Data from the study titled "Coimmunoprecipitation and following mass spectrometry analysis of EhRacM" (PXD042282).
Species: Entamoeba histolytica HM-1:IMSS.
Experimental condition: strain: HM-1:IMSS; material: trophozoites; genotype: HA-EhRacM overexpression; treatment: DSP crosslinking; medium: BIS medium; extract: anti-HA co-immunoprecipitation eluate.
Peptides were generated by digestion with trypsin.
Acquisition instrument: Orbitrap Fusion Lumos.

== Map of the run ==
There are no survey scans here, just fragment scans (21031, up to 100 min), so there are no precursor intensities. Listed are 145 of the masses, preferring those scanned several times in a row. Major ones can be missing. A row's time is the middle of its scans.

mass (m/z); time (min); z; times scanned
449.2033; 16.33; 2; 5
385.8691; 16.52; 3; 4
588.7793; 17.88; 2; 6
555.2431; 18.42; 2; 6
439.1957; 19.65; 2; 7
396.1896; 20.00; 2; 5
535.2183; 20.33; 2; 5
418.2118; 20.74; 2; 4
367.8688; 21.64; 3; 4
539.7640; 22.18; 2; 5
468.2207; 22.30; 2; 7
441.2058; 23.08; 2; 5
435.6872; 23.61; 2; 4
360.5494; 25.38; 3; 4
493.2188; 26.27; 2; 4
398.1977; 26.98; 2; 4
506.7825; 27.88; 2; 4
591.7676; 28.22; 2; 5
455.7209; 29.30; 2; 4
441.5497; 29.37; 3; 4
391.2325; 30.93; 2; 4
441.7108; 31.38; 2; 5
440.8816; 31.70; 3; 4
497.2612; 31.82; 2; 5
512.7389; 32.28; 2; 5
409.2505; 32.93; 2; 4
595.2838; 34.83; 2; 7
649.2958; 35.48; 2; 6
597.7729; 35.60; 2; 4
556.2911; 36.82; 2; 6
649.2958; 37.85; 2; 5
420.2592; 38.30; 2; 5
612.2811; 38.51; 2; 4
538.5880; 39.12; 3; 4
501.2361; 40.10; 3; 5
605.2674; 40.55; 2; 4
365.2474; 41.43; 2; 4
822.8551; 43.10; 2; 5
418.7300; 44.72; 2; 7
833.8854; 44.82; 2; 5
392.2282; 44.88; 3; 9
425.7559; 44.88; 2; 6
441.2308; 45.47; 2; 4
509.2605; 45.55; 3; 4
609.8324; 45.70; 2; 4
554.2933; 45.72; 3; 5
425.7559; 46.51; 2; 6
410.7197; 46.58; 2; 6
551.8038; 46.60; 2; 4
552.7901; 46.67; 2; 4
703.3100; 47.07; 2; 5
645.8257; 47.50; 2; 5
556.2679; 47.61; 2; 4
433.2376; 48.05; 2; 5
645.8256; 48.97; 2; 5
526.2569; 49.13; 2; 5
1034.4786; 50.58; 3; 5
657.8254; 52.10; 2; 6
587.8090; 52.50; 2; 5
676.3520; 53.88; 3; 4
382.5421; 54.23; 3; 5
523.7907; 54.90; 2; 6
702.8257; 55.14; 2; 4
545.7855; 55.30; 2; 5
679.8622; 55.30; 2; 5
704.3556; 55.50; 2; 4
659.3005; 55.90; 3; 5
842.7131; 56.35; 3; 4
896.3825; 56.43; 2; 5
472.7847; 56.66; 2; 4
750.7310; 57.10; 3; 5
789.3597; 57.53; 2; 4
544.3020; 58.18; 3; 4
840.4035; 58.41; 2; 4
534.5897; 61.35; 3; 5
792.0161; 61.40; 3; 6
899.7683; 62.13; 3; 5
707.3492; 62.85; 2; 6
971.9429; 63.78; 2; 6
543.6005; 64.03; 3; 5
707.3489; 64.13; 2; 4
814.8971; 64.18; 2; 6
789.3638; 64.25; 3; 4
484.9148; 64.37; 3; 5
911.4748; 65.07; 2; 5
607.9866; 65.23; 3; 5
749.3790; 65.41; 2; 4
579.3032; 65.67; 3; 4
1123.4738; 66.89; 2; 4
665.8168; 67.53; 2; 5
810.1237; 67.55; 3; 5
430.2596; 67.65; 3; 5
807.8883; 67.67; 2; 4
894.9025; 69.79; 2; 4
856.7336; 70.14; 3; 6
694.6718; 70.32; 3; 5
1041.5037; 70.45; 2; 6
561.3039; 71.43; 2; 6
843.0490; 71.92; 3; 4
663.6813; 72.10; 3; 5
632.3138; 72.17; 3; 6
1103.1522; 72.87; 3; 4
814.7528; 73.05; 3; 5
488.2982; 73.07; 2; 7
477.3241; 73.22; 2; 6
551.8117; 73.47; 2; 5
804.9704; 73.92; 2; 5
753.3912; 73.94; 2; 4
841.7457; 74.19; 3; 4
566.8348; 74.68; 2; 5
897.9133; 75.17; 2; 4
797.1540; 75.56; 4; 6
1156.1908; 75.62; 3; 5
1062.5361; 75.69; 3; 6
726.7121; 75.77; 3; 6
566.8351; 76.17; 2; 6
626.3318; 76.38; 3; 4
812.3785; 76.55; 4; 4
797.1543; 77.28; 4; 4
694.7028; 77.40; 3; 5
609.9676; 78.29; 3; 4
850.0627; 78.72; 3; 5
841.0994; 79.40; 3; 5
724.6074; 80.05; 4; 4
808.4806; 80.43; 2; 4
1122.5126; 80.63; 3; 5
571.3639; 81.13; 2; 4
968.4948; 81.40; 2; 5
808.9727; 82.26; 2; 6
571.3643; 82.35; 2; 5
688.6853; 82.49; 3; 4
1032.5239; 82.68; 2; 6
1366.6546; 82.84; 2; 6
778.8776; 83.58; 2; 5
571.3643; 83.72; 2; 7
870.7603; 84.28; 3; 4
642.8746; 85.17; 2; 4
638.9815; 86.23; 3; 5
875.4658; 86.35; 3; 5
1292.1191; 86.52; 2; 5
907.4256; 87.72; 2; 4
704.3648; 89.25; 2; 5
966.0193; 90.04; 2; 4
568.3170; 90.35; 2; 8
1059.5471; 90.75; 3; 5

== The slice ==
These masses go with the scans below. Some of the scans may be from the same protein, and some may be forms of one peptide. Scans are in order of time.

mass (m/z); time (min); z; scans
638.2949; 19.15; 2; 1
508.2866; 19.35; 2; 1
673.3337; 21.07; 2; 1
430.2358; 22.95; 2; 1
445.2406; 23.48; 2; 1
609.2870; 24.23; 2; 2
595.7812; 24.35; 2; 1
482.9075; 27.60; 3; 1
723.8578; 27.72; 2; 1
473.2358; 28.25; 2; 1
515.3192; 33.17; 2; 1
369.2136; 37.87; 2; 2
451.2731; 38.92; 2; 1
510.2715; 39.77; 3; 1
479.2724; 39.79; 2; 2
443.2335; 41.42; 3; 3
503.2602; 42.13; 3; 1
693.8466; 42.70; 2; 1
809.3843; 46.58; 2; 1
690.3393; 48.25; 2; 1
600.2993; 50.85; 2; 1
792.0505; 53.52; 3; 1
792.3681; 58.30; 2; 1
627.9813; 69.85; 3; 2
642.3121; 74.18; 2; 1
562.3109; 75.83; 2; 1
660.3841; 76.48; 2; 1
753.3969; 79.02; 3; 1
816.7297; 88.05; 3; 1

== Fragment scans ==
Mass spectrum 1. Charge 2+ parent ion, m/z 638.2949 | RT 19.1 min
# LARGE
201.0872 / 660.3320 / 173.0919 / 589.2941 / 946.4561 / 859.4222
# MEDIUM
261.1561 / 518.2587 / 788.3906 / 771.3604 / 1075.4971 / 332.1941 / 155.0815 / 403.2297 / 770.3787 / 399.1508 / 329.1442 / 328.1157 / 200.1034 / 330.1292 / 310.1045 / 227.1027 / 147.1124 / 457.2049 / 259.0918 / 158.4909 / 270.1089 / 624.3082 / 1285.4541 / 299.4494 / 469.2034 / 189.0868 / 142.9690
Top hit: AEESAQAADAANK
Reliability: high
Runners-up: none
Ion assignments: y1+ +K 147.1124, y2+ +N 261.1561, y3+ +A 332.1941, y4+ +A 403.2297, y5+ +D 518.2587, y6+ +A 589.2941, y7+ +A 660.3320, y8+ +Q 788.3906, y9+ +A 859.4222, y10+ +S 946.4561, y11+ +E 1075.4971, b2+ +AE 201.0872, b3+ +E 330.1292, y8-H2O+ 770.3787, y8-NH3+ 771.3604, b4-H2O+ 399.1508, a2+ 173.0919, internal AQ 200.1034, internal EE 259.0918, internal AADA 329.1442

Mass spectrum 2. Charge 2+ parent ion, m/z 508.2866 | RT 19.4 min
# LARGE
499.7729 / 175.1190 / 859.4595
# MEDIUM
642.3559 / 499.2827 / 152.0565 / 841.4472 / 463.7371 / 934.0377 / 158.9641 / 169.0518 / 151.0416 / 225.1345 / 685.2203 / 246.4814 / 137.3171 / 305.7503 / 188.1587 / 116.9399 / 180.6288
Top hit: RTAELAAQR
Reliability: medium
Runners-up: none
Ion assignments: y1+ +R 175.1190, y8+ 859.4595, b6+ 642.3559, b8+ +AQ 841.4472, parent-H2O++ 499.2827, parent-NH3++ 499.7729

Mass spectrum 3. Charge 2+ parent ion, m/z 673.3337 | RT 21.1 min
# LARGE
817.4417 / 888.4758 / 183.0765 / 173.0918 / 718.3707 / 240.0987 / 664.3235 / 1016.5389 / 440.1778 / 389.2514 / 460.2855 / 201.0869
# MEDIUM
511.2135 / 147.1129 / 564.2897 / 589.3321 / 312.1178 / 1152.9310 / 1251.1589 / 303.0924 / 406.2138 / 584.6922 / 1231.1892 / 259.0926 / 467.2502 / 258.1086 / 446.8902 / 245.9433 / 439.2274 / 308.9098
Top hit: EAEQAVEEANKK
Reliability: high
Runners-up: none
Ion assignments: y1+ +K 147.1129, y3+ +NK 389.2514, y4+ +A 460.2855, y5+ +E 589.3321, y6+ +E 718.3707, y7+ +V 817.4417, y8+ +A 888.4758, y9+ +Q 1016.5389, b2+ +EA 201.0869, y10-H2O++ 564.2897, b2-H2O+ 183.0765, b3-H2O+ 312.1178, b4-H2O+ 440.1778, b5-H2O+ 511.2135, a2+ 173.0918, parent-H2O++ 664.3235, internal EQ-H2O 240.0987, internal EQ 258.1086, internal EE 259.0926

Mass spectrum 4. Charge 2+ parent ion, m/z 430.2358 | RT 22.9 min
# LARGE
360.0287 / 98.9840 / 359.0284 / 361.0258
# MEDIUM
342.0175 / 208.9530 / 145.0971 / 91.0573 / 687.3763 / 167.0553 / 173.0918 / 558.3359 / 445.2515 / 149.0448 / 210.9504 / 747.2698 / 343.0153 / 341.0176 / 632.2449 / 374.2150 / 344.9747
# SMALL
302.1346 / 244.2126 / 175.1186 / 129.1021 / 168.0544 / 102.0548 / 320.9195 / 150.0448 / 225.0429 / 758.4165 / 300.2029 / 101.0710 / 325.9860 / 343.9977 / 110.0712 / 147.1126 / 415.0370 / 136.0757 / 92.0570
Top hit: TAELAAQR
Reliability: high
Runners-up: none
Ion assignments: y1+ +R 175.1186, y3+ +AQ 374.2150, y4+ +A 445.2515, y5+ +L 558.3359, y6+ +E 687.3763, y7+ +A 758.4165, b2+ +TA 173.0918, b3+ +E 302.1346, a2+ 145.0971, Imm-Q 101.0710, Imm-E 102.0548

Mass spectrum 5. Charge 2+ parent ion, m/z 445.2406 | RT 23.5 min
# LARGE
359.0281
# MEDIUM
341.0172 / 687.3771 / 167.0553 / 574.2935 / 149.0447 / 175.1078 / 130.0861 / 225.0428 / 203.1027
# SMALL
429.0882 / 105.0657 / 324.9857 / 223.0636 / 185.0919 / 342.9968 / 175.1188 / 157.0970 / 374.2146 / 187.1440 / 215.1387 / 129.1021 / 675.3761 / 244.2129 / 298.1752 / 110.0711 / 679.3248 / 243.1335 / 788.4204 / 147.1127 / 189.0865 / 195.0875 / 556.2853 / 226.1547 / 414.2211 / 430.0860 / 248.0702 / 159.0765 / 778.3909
Top hit: TTLEAAQR
Reliability: high
Runners-up: none
Ion assignments: y1+ +R 175.1188, y3+ +AQ 374.2146, y5+ +EA 574.2935, y6+ +L 687.3771, y7+ +T 788.4204, b2+ +TT 203.1027, y5-H2O+ 556.2853, b2-H2O+ 185.0919, b3-H2O+ 298.1752, a2+ 175.1078

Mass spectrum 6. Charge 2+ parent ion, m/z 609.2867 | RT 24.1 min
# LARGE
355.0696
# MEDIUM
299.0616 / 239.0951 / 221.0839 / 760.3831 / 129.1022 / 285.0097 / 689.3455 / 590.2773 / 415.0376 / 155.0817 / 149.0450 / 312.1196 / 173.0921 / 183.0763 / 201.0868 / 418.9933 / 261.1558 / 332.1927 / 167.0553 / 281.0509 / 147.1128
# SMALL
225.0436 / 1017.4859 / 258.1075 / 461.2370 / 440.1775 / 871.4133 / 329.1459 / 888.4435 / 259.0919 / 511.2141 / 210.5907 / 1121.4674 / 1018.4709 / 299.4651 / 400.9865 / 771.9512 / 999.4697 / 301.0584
Relative to scan 3, this peptide measures about 128.09 Da lighter. Shared peaks include that scan's b2+ and y1+. Moved by the same mass: scan 3's y3+ to 261.1558 (y2+ here), y4+ to 332.1927 (y3+ here), y5+ to 461.2370 (y4+ here), y6+ to 590.2773 (y5+ here), y7+ to 689.3455 (y6+ here).
Top hit: EAEQAVEEANK
Reliability: high
Runners-up: none
Ion assignments: y1+ +K 147.1128, y2+ +N 261.1558, y3+ +A 332.1927, y4+ +E 461.2370, y5+ +E 590.2773, y6+ +V 689.3455, y7+ +A 760.3831, y8+ +Q 888.4435, y9+ +E 1017.4859, b2+ +EA 201.0868, y1-H2O+ 129.1022, y8-NH3+ 871.4133, y9-H2O+ 999.4697, b2-H2O+ 183.0763, b3-H2O+ 312.1196, b4-H2O+ 440.1775, b5-H2O+ 511.2141, a2+ 173.0921, internal AEQ 329.1459

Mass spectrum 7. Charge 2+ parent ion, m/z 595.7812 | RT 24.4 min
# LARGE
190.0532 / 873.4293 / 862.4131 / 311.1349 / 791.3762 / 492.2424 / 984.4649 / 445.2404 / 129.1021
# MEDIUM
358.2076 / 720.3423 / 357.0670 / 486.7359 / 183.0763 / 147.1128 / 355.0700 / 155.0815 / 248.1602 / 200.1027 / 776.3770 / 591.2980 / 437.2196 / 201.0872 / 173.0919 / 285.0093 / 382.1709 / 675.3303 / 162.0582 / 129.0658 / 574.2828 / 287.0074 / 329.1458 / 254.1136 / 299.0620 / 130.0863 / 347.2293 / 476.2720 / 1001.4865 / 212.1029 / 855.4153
Top hit: EAQAAEDEVTK
Reliability: high
Runners-up: none
Ion assignments: y1+ +K 147.1128, y2+ +T 248.1602, y3+ +V 347.2293, y4+ +E 476.2720, y5+ +D 591.2980, y6+ +E 720.3423, y7+ +A 791.3762, y8+ +A 862.4131, b2+ +EA 201.0872, b3+ +Q 329.1458, y1-H2O+ 129.1021, y1-NH3+ 130.0863, y9-H2O++ 486.7359, b2-H2O+ 183.0763, b3-H2O+ 311.1349, b4-H2O+ 382.1709, a2+ 173.0919, internal AQ 200.1027

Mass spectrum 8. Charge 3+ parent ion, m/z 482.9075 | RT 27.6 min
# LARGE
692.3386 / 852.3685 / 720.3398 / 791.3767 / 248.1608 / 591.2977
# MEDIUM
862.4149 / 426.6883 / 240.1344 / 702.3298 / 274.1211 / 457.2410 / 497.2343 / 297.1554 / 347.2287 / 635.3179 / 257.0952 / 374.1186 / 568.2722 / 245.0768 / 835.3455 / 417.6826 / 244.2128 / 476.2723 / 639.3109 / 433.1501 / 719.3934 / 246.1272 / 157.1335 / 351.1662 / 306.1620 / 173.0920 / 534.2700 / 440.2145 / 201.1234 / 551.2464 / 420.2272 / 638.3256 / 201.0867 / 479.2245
Compared with scan 7, the neutral mass is about 256.15 Da heavier. The peaks in common include that scan's y2+, y3+, y4+, y5+, y6+, y7+ and y8+. Moved by the same mass: scan 7's b2+ to 457.2410 (b4+ here).
Top hit: QKEAQAAEDEVTK
Reliability: high
Runners-up: none
Ion assignments: y2+ +TK 248.1608, y3+ +V 347.2287, y4+ +E 476.2723, y5+ +D 591.2977, y6+ +E 720.3398, y7+ +A 791.3767, y8+ +A 862.4149, b4+ 457.2410, y6-H2O+ 702.3298, b2-NH3+ 240.1344, b4-NH3+ 440.2145, b5-NH3+ 568.2722, b6-H2O+ 638.3256, b6-NH3+ 639.3109, internal EDE 374.1186
Another precursor seems to contribute: IC[Carbamidomethyl]GTNC[Carbamidomethyl]IK [z=2] - b2+ 274.1211, y3+ 420.2272, y4+ 534.2700, y5+ 635.3179, y6+ 692.3386, y7+ 852.3685

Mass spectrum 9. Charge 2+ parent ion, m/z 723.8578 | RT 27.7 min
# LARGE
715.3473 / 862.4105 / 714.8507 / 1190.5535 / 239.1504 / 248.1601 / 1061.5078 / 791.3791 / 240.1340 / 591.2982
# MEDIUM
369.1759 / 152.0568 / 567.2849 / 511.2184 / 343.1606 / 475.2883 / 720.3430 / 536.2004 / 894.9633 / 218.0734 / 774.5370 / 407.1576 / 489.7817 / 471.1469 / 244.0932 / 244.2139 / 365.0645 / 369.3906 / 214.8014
Same neutral mass as scan 8, at another charge and at about the same time. The peaks in common include that scan's y2+, y5+, y6+, y7+ and y8+.
Top hit: QKEAQAAEDEVTK
Reliability: high
Runners-up: none
Ion assignments: y2+ +TK 248.1601, y5+ +DEV 591.2982, y6+ +E 720.3430, y7+ +A 791.3791, y8+ +A 862.4105, y10+ +AQ 1061.5078, y11+ +E 1190.5535, b2-H2O+ 239.1504, b2-NH3+ 240.1340, b3-NH3+ 369.1759, b5-H2O+ 567.2849, parent-H2O++ 714.8507, parent-NH3++ 715.3473

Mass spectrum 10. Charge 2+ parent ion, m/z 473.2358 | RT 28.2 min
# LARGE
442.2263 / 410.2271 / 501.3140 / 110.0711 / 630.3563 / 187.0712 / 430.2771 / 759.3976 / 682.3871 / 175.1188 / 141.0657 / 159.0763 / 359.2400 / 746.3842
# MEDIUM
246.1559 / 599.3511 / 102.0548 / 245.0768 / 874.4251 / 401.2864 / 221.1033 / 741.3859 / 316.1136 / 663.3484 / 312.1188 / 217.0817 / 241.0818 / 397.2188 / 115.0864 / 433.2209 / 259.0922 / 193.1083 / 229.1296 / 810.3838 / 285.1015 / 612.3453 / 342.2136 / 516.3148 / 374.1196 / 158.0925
Top hit: ADEEAAIAR
Reliability: high
Runners-up: none
Ion assignments: y1+ +R 175.1188, y2+ +A 246.1559, y3+ +I 359.2400, y4+ +A 430.2771, y5+ +A 501.3140, y6+ +E 630.3563, y7+ +E 759.3976, y8+ +D 874.4251, b2+ +AD 187.0712, b3+ +E 316.1136, y1-NH3+ 158.0925, y2-NH3+ 229.1296, y3-NH3+ 342.2136, y6-H2O+ 612.3453, y7-H2O+ 741.3859, a2+ 159.0763, internal DE-CO 217.0817, internal EE-H2O 241.0818, internal DE 245.0768, internal EE 259.0922, internal DEE 374.1196, Imm-E 102.0548
Another precursor seems to contribute: HM[Oxidation]M[Oxidation]DLLR [z=2] - b2+ 285.1015, y3+ 401.2864, y4+ 516.3148, y5+ 663.3484, y6+ 810.3838

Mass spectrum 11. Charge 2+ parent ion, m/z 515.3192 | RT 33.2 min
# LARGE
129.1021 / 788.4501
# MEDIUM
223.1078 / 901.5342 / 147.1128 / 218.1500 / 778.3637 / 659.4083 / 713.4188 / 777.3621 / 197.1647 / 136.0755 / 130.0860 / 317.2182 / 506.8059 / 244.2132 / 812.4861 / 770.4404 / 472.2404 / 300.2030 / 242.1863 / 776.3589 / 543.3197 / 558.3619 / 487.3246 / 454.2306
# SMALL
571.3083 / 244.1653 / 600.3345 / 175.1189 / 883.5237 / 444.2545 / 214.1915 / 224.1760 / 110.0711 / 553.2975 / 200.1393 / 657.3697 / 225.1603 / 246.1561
Top hit: KIETAGLVAK
Reliability: high
Runners-up: none
Ion assignments: y1+ +K 147.1128, y2+ +A 218.1500, y3+ +V 317.2182, y5+ +GL 487.3246, y5++ 244.1653, y6+ +A 558.3619, y7+ +T 659.4083, y8+ +E 788.4501, y9+ +I 901.5342, b2+ +KI 242.1863, b6+ 600.3345, b7+ +L 713.4188, b8+ +V 812.4861, b9+ +A 883.5237, y1-H2O+ 129.1021, y1-NH3+ 130.0860, y2-H2O+ 200.1393, y8-H2O+ 770.4404, b2-H2O+ 224.1760, b2-NH3+ 225.1603, a2+ 214.1915, parent-NH3++ 506.8059

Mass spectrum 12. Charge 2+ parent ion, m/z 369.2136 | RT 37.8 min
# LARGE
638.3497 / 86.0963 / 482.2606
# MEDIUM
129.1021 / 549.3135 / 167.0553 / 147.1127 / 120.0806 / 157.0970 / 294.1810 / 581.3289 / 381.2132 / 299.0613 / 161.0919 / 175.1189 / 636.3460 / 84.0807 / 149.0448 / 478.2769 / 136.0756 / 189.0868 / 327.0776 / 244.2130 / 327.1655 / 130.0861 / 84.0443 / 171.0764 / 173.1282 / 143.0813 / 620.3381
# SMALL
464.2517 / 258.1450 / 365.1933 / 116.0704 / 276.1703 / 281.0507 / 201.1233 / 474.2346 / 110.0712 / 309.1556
Top hit: VGVTSFK
Reliability: high
Runners-up: none
Ion assignments: y1+ +K 147.1127, y2+ +F 294.1810, y3+ +S 381.2132, y4+ +T 482.2606, y5+ +V 581.3289, y6+ +G 638.3497, b2+ +VG 157.0970, y1-NH3+ 130.0861, y2-H2O+ 276.1703, y4-H2O+ 464.2517, y6-H2O+ 620.3381, a2+ 129.1021, internal TS-CO 161.0919, internal TS-H2O 171.0764, internal VT-CO 173.1282, internal TS 189.0868, internal VT 201.1233, internal GVT 258.1450, Imm-K-NH3 84.0807, Imm-F 120.0806

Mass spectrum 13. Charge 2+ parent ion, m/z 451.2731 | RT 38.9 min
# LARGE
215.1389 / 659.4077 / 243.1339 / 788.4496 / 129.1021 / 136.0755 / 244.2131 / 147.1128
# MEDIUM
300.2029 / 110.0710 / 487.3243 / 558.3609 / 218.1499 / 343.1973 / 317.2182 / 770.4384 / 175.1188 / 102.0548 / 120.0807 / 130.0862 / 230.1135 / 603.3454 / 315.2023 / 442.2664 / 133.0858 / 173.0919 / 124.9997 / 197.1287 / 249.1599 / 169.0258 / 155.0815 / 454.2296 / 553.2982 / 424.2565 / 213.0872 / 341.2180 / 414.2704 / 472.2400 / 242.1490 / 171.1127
Compared with scan 11, this peptide measures about 128.09 Da lighter. Recurring here: that scan's y1+, y2+, y3+, y5+, y6+, y7+ and y8+. Moved by the same mass: scan 11's b6+ to 472.2400 (b5+ here).
Top hit: IETAGLVAK
Reliability: high
Runners-up: none
Ion assignments: y1+ +K 147.1128, y2+ +A 218.1499, y3+ +V 317.2182, y5+ +GL 487.3243, y6+ +A 558.3609, y7+ +T 659.4077, y8+ +E 788.4496, b2+ +IE 243.1339, b5+ +TAG 472.2400, y1-H2O+ 129.1021, y1-NH3+ 130.0862, y8-H2O+ 770.4384, b5-H2O+ 454.2296, a2+ 215.1389, parent-H2O++ 442.2664, internal TA-H2O 155.0815, internal GL 171.1127, internal TA 173.0919, internal TAG 230.1135, internal AGL 242.1490, internal AGLV 341.2180, internal TAGL 343.1973, Imm-E 102.0548

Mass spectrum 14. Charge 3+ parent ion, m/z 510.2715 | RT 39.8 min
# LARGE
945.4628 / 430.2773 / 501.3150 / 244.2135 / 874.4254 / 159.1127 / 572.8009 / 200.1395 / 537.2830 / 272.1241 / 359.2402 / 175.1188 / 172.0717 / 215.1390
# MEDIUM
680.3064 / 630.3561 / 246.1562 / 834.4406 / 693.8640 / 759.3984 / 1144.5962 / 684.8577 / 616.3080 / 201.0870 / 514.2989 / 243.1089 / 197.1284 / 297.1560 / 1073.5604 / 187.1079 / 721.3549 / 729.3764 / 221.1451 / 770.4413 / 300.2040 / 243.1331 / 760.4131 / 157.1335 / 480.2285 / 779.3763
Compared with scan 10, the neutral mass is about 583.34 Da heavier. Shared peaks include that scan's y1+, y2+, y3+, y4+, y5+, y6+, y7+ and y8+.
Top hit: AAEIAKADEEAAIAR
Reliability: high
Runners-up: none
Ion assignments: y1+ +R 175.1188, y2+ +A 246.1562, y3+ +I 359.2402, y4+ +A 430.2773, y5+ +A 501.3150, y6+ +E 630.3561, y7+ +E 759.3984, y8+ +D 874.4254, y9+ +A 945.4628, y10+ +K 1073.5604, y10++ 537.2830, y11+ +A 1144.5962, y11++ 572.8009, y13++ +EI 693.8640, y14++ +A 729.3764, b3+ +AAE 272.1241, y13-H2O++ 684.8577, internal AK 200.1395, internal AE 201.0870, internal EI-CO 215.1390, internal EI 243.1331
Another precursor seems to contribute: GNAVAEWM[Oxidation]K [z=2] - b2+ 172.0717, b3+ 243.1089, y3+ 480.2285, y5+ 680.3064, y6+ 779.3763

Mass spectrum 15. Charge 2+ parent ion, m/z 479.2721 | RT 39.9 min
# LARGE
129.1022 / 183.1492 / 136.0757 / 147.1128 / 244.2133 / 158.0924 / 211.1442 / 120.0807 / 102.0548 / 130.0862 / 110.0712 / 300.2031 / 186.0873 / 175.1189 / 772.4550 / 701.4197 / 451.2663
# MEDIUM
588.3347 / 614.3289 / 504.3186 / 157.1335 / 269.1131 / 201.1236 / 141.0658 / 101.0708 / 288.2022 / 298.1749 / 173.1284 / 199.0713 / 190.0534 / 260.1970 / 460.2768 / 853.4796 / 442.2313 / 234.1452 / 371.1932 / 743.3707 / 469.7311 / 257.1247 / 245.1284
Top hit: NAAIQELAK
Reliability: high
Runners-up: none
Ion assignments: y1+ +K 147.1128, y4+ +ELA 460.2768, y5+ +Q 588.3347, y6+ +I 701.4197, y7+ +A 772.4550, b2+ +NA 186.0873, b3+ +A 257.1247, y1-H2O+ 129.1022, y1-NH3+ 130.0862, y2-NH3+ 201.1236, a2+ 158.0924, internal IQE 371.1932, internal AIQE 442.2313, Imm-Q 101.0708, Imm-E 102.0548

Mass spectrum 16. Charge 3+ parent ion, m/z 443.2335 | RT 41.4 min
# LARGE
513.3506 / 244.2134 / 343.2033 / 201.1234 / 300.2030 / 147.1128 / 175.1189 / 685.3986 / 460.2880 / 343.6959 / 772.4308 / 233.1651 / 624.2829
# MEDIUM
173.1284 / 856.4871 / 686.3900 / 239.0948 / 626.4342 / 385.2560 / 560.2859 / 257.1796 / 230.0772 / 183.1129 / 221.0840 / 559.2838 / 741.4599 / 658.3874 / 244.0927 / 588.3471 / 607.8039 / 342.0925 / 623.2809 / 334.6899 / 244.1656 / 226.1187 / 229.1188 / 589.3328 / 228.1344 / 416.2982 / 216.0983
Top hit: LDNEDDLPLRK
Reliability: high
Runners-up: none
Ion assignments: y1+ +K 147.1128, y3+ +LR 416.2982, y4+ +P 513.3506, y4++ 257.1796, y5+ +L 626.4342, y6+ +D 741.4599, y7+ +D 856.4871, y10++ +DNE 607.8039, b2+ +LD 229.1188, a2+ 201.1234

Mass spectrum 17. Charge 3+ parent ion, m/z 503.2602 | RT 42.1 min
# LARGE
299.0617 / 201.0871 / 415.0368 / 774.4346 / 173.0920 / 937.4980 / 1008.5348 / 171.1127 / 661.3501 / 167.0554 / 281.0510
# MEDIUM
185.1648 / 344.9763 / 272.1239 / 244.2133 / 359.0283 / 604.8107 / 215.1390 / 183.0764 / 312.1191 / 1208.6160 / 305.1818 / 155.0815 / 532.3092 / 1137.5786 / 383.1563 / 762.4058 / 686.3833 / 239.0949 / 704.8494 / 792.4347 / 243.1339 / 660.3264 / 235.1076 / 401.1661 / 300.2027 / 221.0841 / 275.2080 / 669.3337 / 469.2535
Top hit: VAEAEAYLEEQKK
Reliability: high
Runners-up: none
Ion assignments: y2+ +KK 275.2080, y4+ +EQ 532.3092, y5+ +E 661.3501, y6+ +L 774.4346, y7+ +Y 937.4980, y7++ 469.2535, y8+ +A 1008.5348, y9+ +E 1137.5786, y10+ +A 1208.6160, y10++ 604.8107, y11++ +E 669.3337, y12++ +A 704.8494, b2+ +VA 171.1127, y11-H2O++ 660.3264, internal AEA 272.1239, internal AEAE 401.1661

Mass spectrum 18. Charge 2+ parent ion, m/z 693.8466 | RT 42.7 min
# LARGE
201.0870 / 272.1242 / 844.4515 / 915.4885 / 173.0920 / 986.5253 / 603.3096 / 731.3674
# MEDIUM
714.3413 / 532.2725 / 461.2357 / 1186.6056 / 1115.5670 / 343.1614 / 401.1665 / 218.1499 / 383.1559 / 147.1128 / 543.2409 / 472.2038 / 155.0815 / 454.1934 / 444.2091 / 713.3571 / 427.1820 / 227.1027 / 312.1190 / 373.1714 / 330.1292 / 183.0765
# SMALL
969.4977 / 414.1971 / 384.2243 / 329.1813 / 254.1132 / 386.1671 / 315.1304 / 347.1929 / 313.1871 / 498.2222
Top hit: AEAEAALQAANEAK
Reliability: high
Runners-up: none
Ion assignments: y1+ +K 147.1128, y2+ +A 218.1499, y3+ +E 347.1929, y4+ +N 461.2357, y5+ +A 532.2725, y6+ +A 603.3096, y7+ +Q 731.3674, y8+ +L 844.4515, y9+ +A 915.4885, y10+ +A 986.5253, y11+ +E 1115.5670, y12+ +A 1186.6056, b2+ +AE 201.0870, b3+ +A 272.1242, b4+ +E 401.1665, b5+ +A 472.2038, b6+ +A 543.2409, y3-H2O+ 329.1813, y4-NH3+ 444.2091, y7-H2O+ 713.3571, y7-NH3+ 714.3413, y10-NH3+ 969.4977, b2-H2O+ 183.0765, b3-H2O+ 254.1132, b4-H2O+ 383.1559, b5-H2O+ 454.1934, a2+ 173.0920, a4+ 373.1714, internal EAE-H2O 312.1190, internal ALQ 313.1871, internal ANE 315.1304, internal EAE 330.1292, internal AEAA 343.1614, internal AALQ 384.2243, internal AANE 386.1671

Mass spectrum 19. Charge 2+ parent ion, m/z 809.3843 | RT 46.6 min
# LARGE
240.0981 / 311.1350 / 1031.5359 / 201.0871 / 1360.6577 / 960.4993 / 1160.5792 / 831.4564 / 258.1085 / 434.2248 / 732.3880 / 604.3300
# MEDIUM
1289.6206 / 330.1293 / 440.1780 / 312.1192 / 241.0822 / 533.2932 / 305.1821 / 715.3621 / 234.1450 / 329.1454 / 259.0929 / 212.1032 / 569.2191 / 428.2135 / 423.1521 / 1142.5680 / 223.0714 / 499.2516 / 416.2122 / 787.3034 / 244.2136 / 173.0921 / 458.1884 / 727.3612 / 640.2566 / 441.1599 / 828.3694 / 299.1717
Top hit: EQAEEAEVQAVEASK
Reliability: high
Runners-up: none
Ion assignments: y2+ +SK 234.1450, y3+ +A 305.1821, y4+ +E 434.2248, y5+ +V 533.2932, y6+ +A 604.3300, y7+ +Q 732.3880, y8+ +V 831.4564, y9+ +E 960.4993, y10+ +A 1031.5359, y11+ +E 1160.5792, y12+ +E 1289.6206, y13+ +A 1360.6577, b2+ +EQ 258.1085, b3+ +A 329.1454, b4+ +E 458.1884, b7+ +EAE 787.3034, y4-H2O+ 416.2122, y7-NH3+ 715.3621, y11-H2O+ 1142.5680, b2-H2O+ 240.0981, b2-NH3+ 241.0822, b3-H2O+ 311.1350, b3-NH3+ 312.1192, b4-H2O+ 440.1780, b4-NH3+ 441.1599, b5-H2O+ 569.2191, b6-H2O+ 640.2566, internal AE-CO 173.0921, internal AE 201.0871, internal EE 259.0929, internal VQA 299.1717, internal AEE 330.1293, internal AEVQ 428.2135

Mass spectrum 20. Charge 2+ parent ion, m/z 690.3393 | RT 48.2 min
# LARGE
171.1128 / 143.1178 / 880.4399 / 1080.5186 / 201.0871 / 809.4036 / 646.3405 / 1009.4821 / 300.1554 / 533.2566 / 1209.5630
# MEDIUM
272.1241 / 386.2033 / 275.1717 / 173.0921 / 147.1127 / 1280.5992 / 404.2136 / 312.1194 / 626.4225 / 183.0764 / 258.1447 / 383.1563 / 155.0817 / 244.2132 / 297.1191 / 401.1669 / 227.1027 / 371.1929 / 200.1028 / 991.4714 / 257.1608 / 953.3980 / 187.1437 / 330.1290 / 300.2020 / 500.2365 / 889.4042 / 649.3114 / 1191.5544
Relative to scan 17, the neutral mass is about 128.09 Da lighter. Shared peaks include scan 17's b2+. Shifted by that mass: scan 17's y2+ to 147.1127 (y1+ here), y4+ to 404.2136 (y3+ here), y5+ to 533.2566 (y4+ here), y6+ to 646.3405 (y5+ here), y7+ to 809.4036 (y6+ here).
Top hit: VAEAEAYLEEQK
Reliability: high
Runners-up: none
Ion assignments: y1+ +K 147.1127, y2+ +Q 275.1717, y3+ +E 404.2136, y4+ +E 533.2566, y5+ +L 646.3405, y6+ +Y 809.4036, y7+ +A 880.4399, y8+ +E 1009.4821, y9+ +A 1080.5186, y10+ +E 1209.5630, y11+ +A 1280.5992, b2+ +VA 171.1128, b3+ +E 300.1554, b4+ +A 371.1929, b5+ +E 500.2365, y2-H2O+ 257.1608, y2-NH3+ 258.1447, y3-H2O+ 386.2033, y8-H2O+ 991.4714, y10-H2O+ 1191.5544, a2+ 143.1178, internal AE-CO 173.0921, internal AE-H2O 183.0764, internal AE 201.0871, internal AEA 272.1241, internal EAE-H2O 312.1194, internal EAE 330.1290, internal AEAE 401.1669

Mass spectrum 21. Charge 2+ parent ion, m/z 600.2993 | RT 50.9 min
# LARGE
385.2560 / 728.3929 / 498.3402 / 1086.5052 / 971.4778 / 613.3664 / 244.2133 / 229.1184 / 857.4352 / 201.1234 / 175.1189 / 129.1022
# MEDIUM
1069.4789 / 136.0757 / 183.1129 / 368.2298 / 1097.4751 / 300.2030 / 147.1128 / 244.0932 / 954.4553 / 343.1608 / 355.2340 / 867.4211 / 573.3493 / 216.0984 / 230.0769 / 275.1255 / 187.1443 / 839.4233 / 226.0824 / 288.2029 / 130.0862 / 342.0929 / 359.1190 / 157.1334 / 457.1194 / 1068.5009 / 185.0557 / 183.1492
Compared with scan 16, the neutral mass is about 128.09 Da lighter. The peaks in common include scan 16's b2+. Moved by the same mass: scan 16's y3+ to 288.2029 (y2+ here), y4+ to 385.2560 (y3+ here), y5+ to 498.3402 (y4+ here), y6+ to 613.3664 (y5+ here), y7+ to 728.3929 (y6+ here).
Top hit: LDNEDDLPLR
Reliability: high
Runners-up: none
Ion assignments: y1+ +R 175.1189, y2+ +L 288.2029, y3+ +P 385.2560, y4+ +L 498.3402, y5+ +D 613.3664, y6+ +D 728.3929, y7+ +E 857.4352, y8+ +N 971.4778, y9+ +D 1086.5052, b2+ +LD 229.1184, b3+ +N 343.1608, y3-NH3+ 368.2298, y7-H2O+ 839.4233, y8-NH3+ 954.4553, y9-H2O+ 1068.5009, y9-NH3+ 1069.4789, a2+ 201.1234, internal NE-CO 216.0984, internal NE-H2O 226.0824, internal DN 230.0769, internal NE 244.0932, internal DNE 359.1190

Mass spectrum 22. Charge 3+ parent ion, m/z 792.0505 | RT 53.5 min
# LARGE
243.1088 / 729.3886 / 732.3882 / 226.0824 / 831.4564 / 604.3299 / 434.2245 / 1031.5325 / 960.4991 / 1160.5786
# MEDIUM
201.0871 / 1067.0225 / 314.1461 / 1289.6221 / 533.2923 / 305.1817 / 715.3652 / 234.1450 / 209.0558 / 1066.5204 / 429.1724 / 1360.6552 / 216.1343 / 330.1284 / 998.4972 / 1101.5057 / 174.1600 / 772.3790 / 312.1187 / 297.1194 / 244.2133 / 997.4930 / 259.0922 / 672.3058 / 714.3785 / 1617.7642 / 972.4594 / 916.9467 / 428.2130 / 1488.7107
Compared with scan 19, this peptide measures about 756.38 Da heavier. Recurring here: scan 19's y6+, y7+, y8+, y9+, y10+, y11+, y12+ and y13+.
Top hit: NQADLSKEQAEEAEVQAVEASK
Reliability: high
Runners-up: none
Ion assignments: y2+ +SK 234.1450, y3+ +A 305.1817, y4+ +E 434.2245, y5+ +V 533.2923, y6+ +A 604.3299, y7+ +Q 732.3882, y8+ +V 831.4564, y9+ +E 960.4991, y10+ +A 1031.5325, y11+ +E 1160.5786, y12+ +E 1289.6221, y13+ +A 1360.6552, y14+ +Q 1488.7107, y15+ +E 1617.7642, y17++ +SK 916.9467, y20++ +ADL 1066.5204, b2+ +NQ 243.1088, b3+ +A 314.1461, b4+ +D 429.1724, b12++ 672.3058, y2-H2O+ 216.1343, y7-H2O+ 714.3785, y7-NH3+ 715.3652, b2-NH3+ 226.0824, b3-NH3+ 297.1194, internal AE 201.0871, internal EE 259.0922, internal AEE-H2O 312.1187, internal AEE 330.1284, internal QADL 428.2130, y20++ isotope 1067.0225

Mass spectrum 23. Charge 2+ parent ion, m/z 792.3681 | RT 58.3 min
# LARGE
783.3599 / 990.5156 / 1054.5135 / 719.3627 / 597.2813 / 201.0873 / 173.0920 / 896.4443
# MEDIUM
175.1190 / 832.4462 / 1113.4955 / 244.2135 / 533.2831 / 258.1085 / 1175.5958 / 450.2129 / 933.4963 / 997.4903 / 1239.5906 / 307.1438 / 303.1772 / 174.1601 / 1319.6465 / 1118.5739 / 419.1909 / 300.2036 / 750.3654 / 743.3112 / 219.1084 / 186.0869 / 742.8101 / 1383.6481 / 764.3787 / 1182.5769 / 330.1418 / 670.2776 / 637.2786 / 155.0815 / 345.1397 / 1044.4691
Top hit: AEGSGQGTIWFM[Oxidation]QR
Reliability: high
Runners-up: none
Ion assignments: y1+ +R 175.1190, y2+ +Q 303.1772, y3+ +M[Oxidation] 450.2129, y4+ +F 597.2813, y5+ +W 783.3599, y6+ +I 896.4443, y7+ +T 997.4903, y8+ +G 1054.5135, y9+ +Q 1182.5769, y10+ +G 1239.5906, y12+ +GS 1383.6481, b2+ +AE 201.0873, b3+ +G 258.1085, b4+ +S 345.1397, y4-CH4SO+ 533.2831, y5-CH4SO+ 719.3627, y6-CH4SO+ 832.4462, y7-CH4SO+ 933.4963, y8-CH4SO+ 990.5156, y9-CH4SO+ 1118.5739, y10-CH4SO+ 1175.5958, y12-CH4SO+ 1319.6465, b8-H2O+ 670.2776, a2+ 173.0920, internal GQ 186.0869, internal GSGQ 330.1418

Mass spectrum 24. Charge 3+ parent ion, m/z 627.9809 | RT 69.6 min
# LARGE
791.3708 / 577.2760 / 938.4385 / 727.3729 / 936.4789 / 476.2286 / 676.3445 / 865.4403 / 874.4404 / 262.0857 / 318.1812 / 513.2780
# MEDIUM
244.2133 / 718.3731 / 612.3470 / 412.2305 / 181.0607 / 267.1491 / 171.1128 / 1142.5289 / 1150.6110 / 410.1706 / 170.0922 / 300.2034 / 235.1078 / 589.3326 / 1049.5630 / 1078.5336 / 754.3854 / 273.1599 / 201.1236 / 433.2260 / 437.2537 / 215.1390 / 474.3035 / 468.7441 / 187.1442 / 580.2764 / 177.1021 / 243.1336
Top hit: NM[Oxidation]LEEVTIAFEDAQKK
Reliability: high
Runners-up: none
Ion assignments: y4+ 474.3035, y5+ +D 589.3326, y6+ +E 718.3731, y7+ +F 865.4403, y7++ 433.2260, y8+ +A 936.4789, y8++ 468.7441, y9+ +I 1049.5630, y10+ +T 1150.6110, y13++ +EEV 754.3854, b2+ +NM[Oxidation] 262.0857
Another precursor seems to contribute: LGFFDVTPM[Oxidation]GR [z=2] - b2+ 171.1128, b3+ 318.1812, y4+ 476.2286, y5+ 577.2760, b5+ 580.2764, y6+ 676.3445, y7+ 791.3708, y8+ 938.4385, y10+ 1142.5289

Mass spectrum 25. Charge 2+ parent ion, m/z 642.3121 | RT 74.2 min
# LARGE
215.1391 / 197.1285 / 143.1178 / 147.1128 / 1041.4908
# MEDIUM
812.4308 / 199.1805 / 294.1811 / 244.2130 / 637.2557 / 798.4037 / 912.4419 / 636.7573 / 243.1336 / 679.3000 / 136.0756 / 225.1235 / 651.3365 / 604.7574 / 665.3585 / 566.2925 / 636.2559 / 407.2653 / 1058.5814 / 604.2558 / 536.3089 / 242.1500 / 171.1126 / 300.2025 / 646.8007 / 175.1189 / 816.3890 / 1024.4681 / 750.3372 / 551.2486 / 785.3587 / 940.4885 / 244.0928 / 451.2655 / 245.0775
Top hit: EIENFDELFK
Reliability: high
Runners-up: none
Ion assignments: y1+ +K 147.1128, y2+ +F 294.1811, y3+ +L 407.2653, y4+ +E 536.3089, y5+ +D 651.3365, y6+ +F 798.4037, y7+ +N 912.4419, y8+ +E 1041.4908, b2+ +EI 243.1336, y8-NH3+ 1024.4681, b2-H2O+ 225.1235, a2+ 215.1391, internal EN 244.0928, internal DE 245.0775
Another precursor seems to contribute: ELTQFVDYLR [z=2] - y1+ 175.1189, y3+ 451.2655, y4+ 566.2925, y5+ 665.3585, y6+ 812.4308, y7+ 940.4885

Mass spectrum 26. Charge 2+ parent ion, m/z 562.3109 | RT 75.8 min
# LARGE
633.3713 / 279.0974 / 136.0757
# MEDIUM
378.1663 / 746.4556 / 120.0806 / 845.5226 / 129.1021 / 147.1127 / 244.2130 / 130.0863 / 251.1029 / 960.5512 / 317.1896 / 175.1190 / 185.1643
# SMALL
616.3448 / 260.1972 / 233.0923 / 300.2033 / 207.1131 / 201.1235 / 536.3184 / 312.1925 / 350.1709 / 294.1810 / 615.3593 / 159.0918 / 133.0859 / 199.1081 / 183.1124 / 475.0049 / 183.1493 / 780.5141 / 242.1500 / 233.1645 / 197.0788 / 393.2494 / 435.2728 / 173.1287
Top hit: YDVIPTLFR
Reliability: high
Runners-up: none
Ion assignments: y1+ +R 175.1190, y3+ +LF 435.2728, y4+ +T 536.3184, y5+ +P 633.3713, y5++ 317.1896, y6+ +I 746.4556, y7+ +V 845.5226, y8+ +D 960.5512, b2+ +YD 279.0974, b3+ +V 378.1663, y5-H2O+ 615.3593, y5-NH3+ 616.3448, a2+ 251.1029, a3+ 350.1709, internal PT 199.1081, internal IPT-H2O 294.1810, internal IPT 312.1925, Imm-F 120.0806, Imm-Y 136.0757

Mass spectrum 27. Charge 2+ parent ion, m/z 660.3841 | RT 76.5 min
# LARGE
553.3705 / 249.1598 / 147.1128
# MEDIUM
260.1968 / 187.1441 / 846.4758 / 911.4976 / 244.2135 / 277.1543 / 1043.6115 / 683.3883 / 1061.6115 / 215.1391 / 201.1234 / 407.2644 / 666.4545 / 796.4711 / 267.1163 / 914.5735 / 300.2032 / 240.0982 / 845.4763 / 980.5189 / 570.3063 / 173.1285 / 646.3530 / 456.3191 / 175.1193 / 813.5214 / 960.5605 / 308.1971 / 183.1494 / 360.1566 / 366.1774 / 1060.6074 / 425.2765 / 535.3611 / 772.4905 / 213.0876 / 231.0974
Top hit: YIETFIPPLVK
Reliability: high
Runners-up: none
Ion assignments: y1+ +K 147.1128, y4+ +PLV 456.3191, y5+ +P 553.3705, y6+ +I 666.4545, y7+ +F 813.5214, y7++ 407.2644, y8+ +T 914.5735, y9+ +E 1043.6115, b2+ +YI 277.1543, a2+ 249.1598, internal ET-H2O 213.0876, internal ET 231.0974, internal IPP 308.1971

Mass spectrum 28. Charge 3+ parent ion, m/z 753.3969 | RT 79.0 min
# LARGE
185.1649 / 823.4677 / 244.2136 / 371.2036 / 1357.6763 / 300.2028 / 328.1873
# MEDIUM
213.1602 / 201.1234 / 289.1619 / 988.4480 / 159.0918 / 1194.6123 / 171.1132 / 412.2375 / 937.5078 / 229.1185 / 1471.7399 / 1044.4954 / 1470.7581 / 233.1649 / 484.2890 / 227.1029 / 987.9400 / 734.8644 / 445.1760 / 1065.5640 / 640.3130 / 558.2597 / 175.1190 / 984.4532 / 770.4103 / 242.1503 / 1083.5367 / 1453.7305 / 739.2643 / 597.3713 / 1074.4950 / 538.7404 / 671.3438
Top hit: VIDLM[Oxidation]SLLYEQNPELISHK
Reliability: high
Runners-up: none
Ion assignments: y3+ +SHK 371.2036, y4+ +I 484.2890, y5+ +L 597.3713, y7+ +PE 823.4677, y7++ 412.2375, y8+ +N 937.5078, y9+ +Q 1065.5640, y10+ +E 1194.6123, y11+ +Y 1357.6763, y12+ +L 1470.7581, b2+ +VI 213.1602, b3+ +D 328.1873, y12-NH3+ 1453.7305, b7-H2O+ 770.4103, a2+ 185.1649, internal SL 201.1234, internal PE 227.1029, internal ID 229.1185

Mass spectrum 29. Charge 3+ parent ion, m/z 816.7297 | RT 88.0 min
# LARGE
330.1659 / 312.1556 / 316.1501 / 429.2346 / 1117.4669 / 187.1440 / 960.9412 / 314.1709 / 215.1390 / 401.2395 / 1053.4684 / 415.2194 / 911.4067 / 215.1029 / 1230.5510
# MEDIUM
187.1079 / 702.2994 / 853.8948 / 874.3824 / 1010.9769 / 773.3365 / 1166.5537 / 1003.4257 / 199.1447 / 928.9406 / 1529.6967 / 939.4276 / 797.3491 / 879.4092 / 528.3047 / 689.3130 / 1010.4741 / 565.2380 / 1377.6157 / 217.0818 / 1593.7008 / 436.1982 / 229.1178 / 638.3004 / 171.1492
Top hit: ITDVVVDLTDFLNETAHENM[Oxidation]R
Reliability: high
Runners-up: none
Ion assignments: y3+ +NM[Oxidation]R 436.1982, y4+ +E 565.2380, y5+ +H 702.2994, y6+ +A 773.3365, y7+ +T 874.3824, y8+ +E 1003.4257, y9+ +N 1117.4669, y10+ +L 1230.5510, y11+ +F 1377.6157, y11++ 689.3130, y13+ +TD 1593.7008, y13++ 797.3491, y14++ +L 853.8948, y15++ +D 911.4067, y16++ +V 960.9412, y17++ +V 1010.4741, b2+ +IT 215.1390, b3+ +D 330.1659, b4+ +V 429.2346, b5+ +V 528.3047, y5-CH4SO+ 638.3004, y8-CH4SO+ 939.4276, y9-CH4SO+ 1053.4684, y10-CH4SO+ 1166.5537, y13-CH4SO+ 1529.6967, y15-CH4SO++ 879.4092, y16-CH4SO++ 928.9406, b3-H2O+ 312.1556, a2+ 187.1440, a4+ 401.2395, internal VV-CO 171.1492, internal DV-CO 187.1079, internal VV 199.1447, internal DV 215.1029, internal TD 217.0818, internal DL 229.1178, internal DVV 314.1709, internal TDV 316.1501, internal TDVV 415.2194, y17++ isotope 1010.9769

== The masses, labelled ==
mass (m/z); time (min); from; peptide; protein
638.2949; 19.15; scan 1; AEESAQAADAANK; Calcium-regulated actin-bundling protein C-terminal domain-containing protein (C4LYR5)
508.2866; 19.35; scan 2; RTAELAAQR (uncertain); Calcium-regulated actin-bundling protein C-terminal domain-containing protein (C4LYR5), if the peptide is right
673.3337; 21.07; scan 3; EAEQAVEEANKK; Calcium-regulated actin-bundling protein C-terminal domain-containing protein (C4LYR5)
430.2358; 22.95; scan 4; TAELAAQR; Calcium-regulated actin-bundling protein C-terminal domain-containing protein (C4LYR5)
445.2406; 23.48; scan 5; TTLEAAQR; Calcium-regulated actin-bundling protein C-terminal domain-containing protein (C4LYR5)
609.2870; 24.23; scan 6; EAEQAVEEANK; Calcium-regulated actin-bundling protein C-terminal domain-containing protein (C4LYR5)
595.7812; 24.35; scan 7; EAQAAEDEVTK; Calcium-regulated actin-bundling protein C-terminal domain-containing protein (C4LYR5)
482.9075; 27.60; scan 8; QKEAQAAEDEVTK; Calcium-regulated actin-bundling protein C-terminal domain-containing protein (C4LYR5)
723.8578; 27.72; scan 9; QKEAQAAEDEVTK; Calcium-regulated actin-bundling protein C-terminal domain-containing protein (C4LYR5)
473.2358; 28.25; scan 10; ADEEAAIAR; Calcium-regulated actin-bundling protein C-terminal domain-containing protein (C4LYR5)
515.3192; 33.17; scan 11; KIETAGLVAK; Calcium-regulated actin-bundling protein C-terminal domain-containing protein (C4LYR5)
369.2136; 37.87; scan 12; VGVTSFK; Calcium-regulated actin-bundling protein C-terminal domain-containing protein (C4LYR5)
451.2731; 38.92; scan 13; IETAGLVAK; Calcium-regulated actin-bundling protein C-terminal domain-containing protein (C4LYR5)
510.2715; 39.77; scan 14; AAEIAKADEEAAIAR; Calcium-regulated actin-bundling protein C-terminal domain-containing protein (C4LYR5)
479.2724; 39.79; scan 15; NAAIQELAK; Calcium-regulated actin-bundling protein C-terminal domain-containing protein (C4LYR5)
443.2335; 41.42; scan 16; LDNEDDLPLRK; Calcium-regulated actin-bundling protein C-terminal domain-containing protein (C4LYR5)
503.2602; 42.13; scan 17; VAEAEAYLEEQKK; Calcium-regulated actin-bundling protein C-terminal domain-containing protein (C4LYR5)
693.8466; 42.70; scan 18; AEAEAALQAANEAK; Calcium-regulated actin-bundling protein C-terminal domain-containing protein (C4LYR5)
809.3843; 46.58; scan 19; EQAEEAEVQAVEASK; Calcium-regulated actin-bundling protein C-terminal domain-containing protein (C4LYR5)
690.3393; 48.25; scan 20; VAEAEAYLEEQK; Calcium-regulated actin-bundling protein C-terminal domain-containing protein (C4LYR5)
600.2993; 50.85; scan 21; LDNEDDLPLR; Calcium-regulated actin-bundling protein C-terminal domain-containing protein (C4LYR5)
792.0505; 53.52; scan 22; NQADLSKEQAEEAEVQAVEASK; Calcium-regulated actin-bundling protein C-terminal domain-containing protein (C4LYR5)
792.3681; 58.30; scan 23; AEGSGQGTIWFM[Oxidation]QR; Calcium-regulated actin-bundling protein C-terminal domain-containing protein (C4LYR5)
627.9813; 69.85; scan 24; NM[Oxidation]LEEVTIAFEDAQKK; Calcium-regulated actin-bundling protein C-terminal domain-containing protein (C4LYR5)
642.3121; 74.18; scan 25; EIENFDELFK; Nuclear transport receptor, putative (C4LY94)
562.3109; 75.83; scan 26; YDVIPTLFR; Nuclear transport receptor, putative (C4LY94)
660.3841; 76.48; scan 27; YIETFIPPLVK; Nuclear transport receptor, putative (C4LY94)
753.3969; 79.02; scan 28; VIDLM[Oxidation]SLLYEQNPELISHK; Nuclear transport receptor, putative (C4LY94)
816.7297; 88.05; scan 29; ITDVVVDLTDFLNETAHENM[Oxidation]R; Nuclear transport receptor, putative (C4LY94)

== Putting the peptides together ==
- Scans 1, 3, 4, 5, 6, 7, 8, 9, 10, 11, 12, 13, 14, 15, 16, 17, 18, 19, 20, 21, 22, 23 and 24: 22 peptides of Calcium-regulated actin-bundling protein C-terminal domain-containing protein (EHI_004550, C4LYR5). These scans cover residues 87-93, 129-144, 165-185, 193-220, 242-271, 274-281, 316-376 and 378-391 of its 410 residues. Scan 2 may belong here too.
- Scans 25, 26, 27, 28 and 29: 5 peptides of Nuclear transport receptor, putative (EHI_166900, C4LY94). These scans cover residues 79-88, 337-357, 587-597, 638-646 and 848-866 of its 911 residues.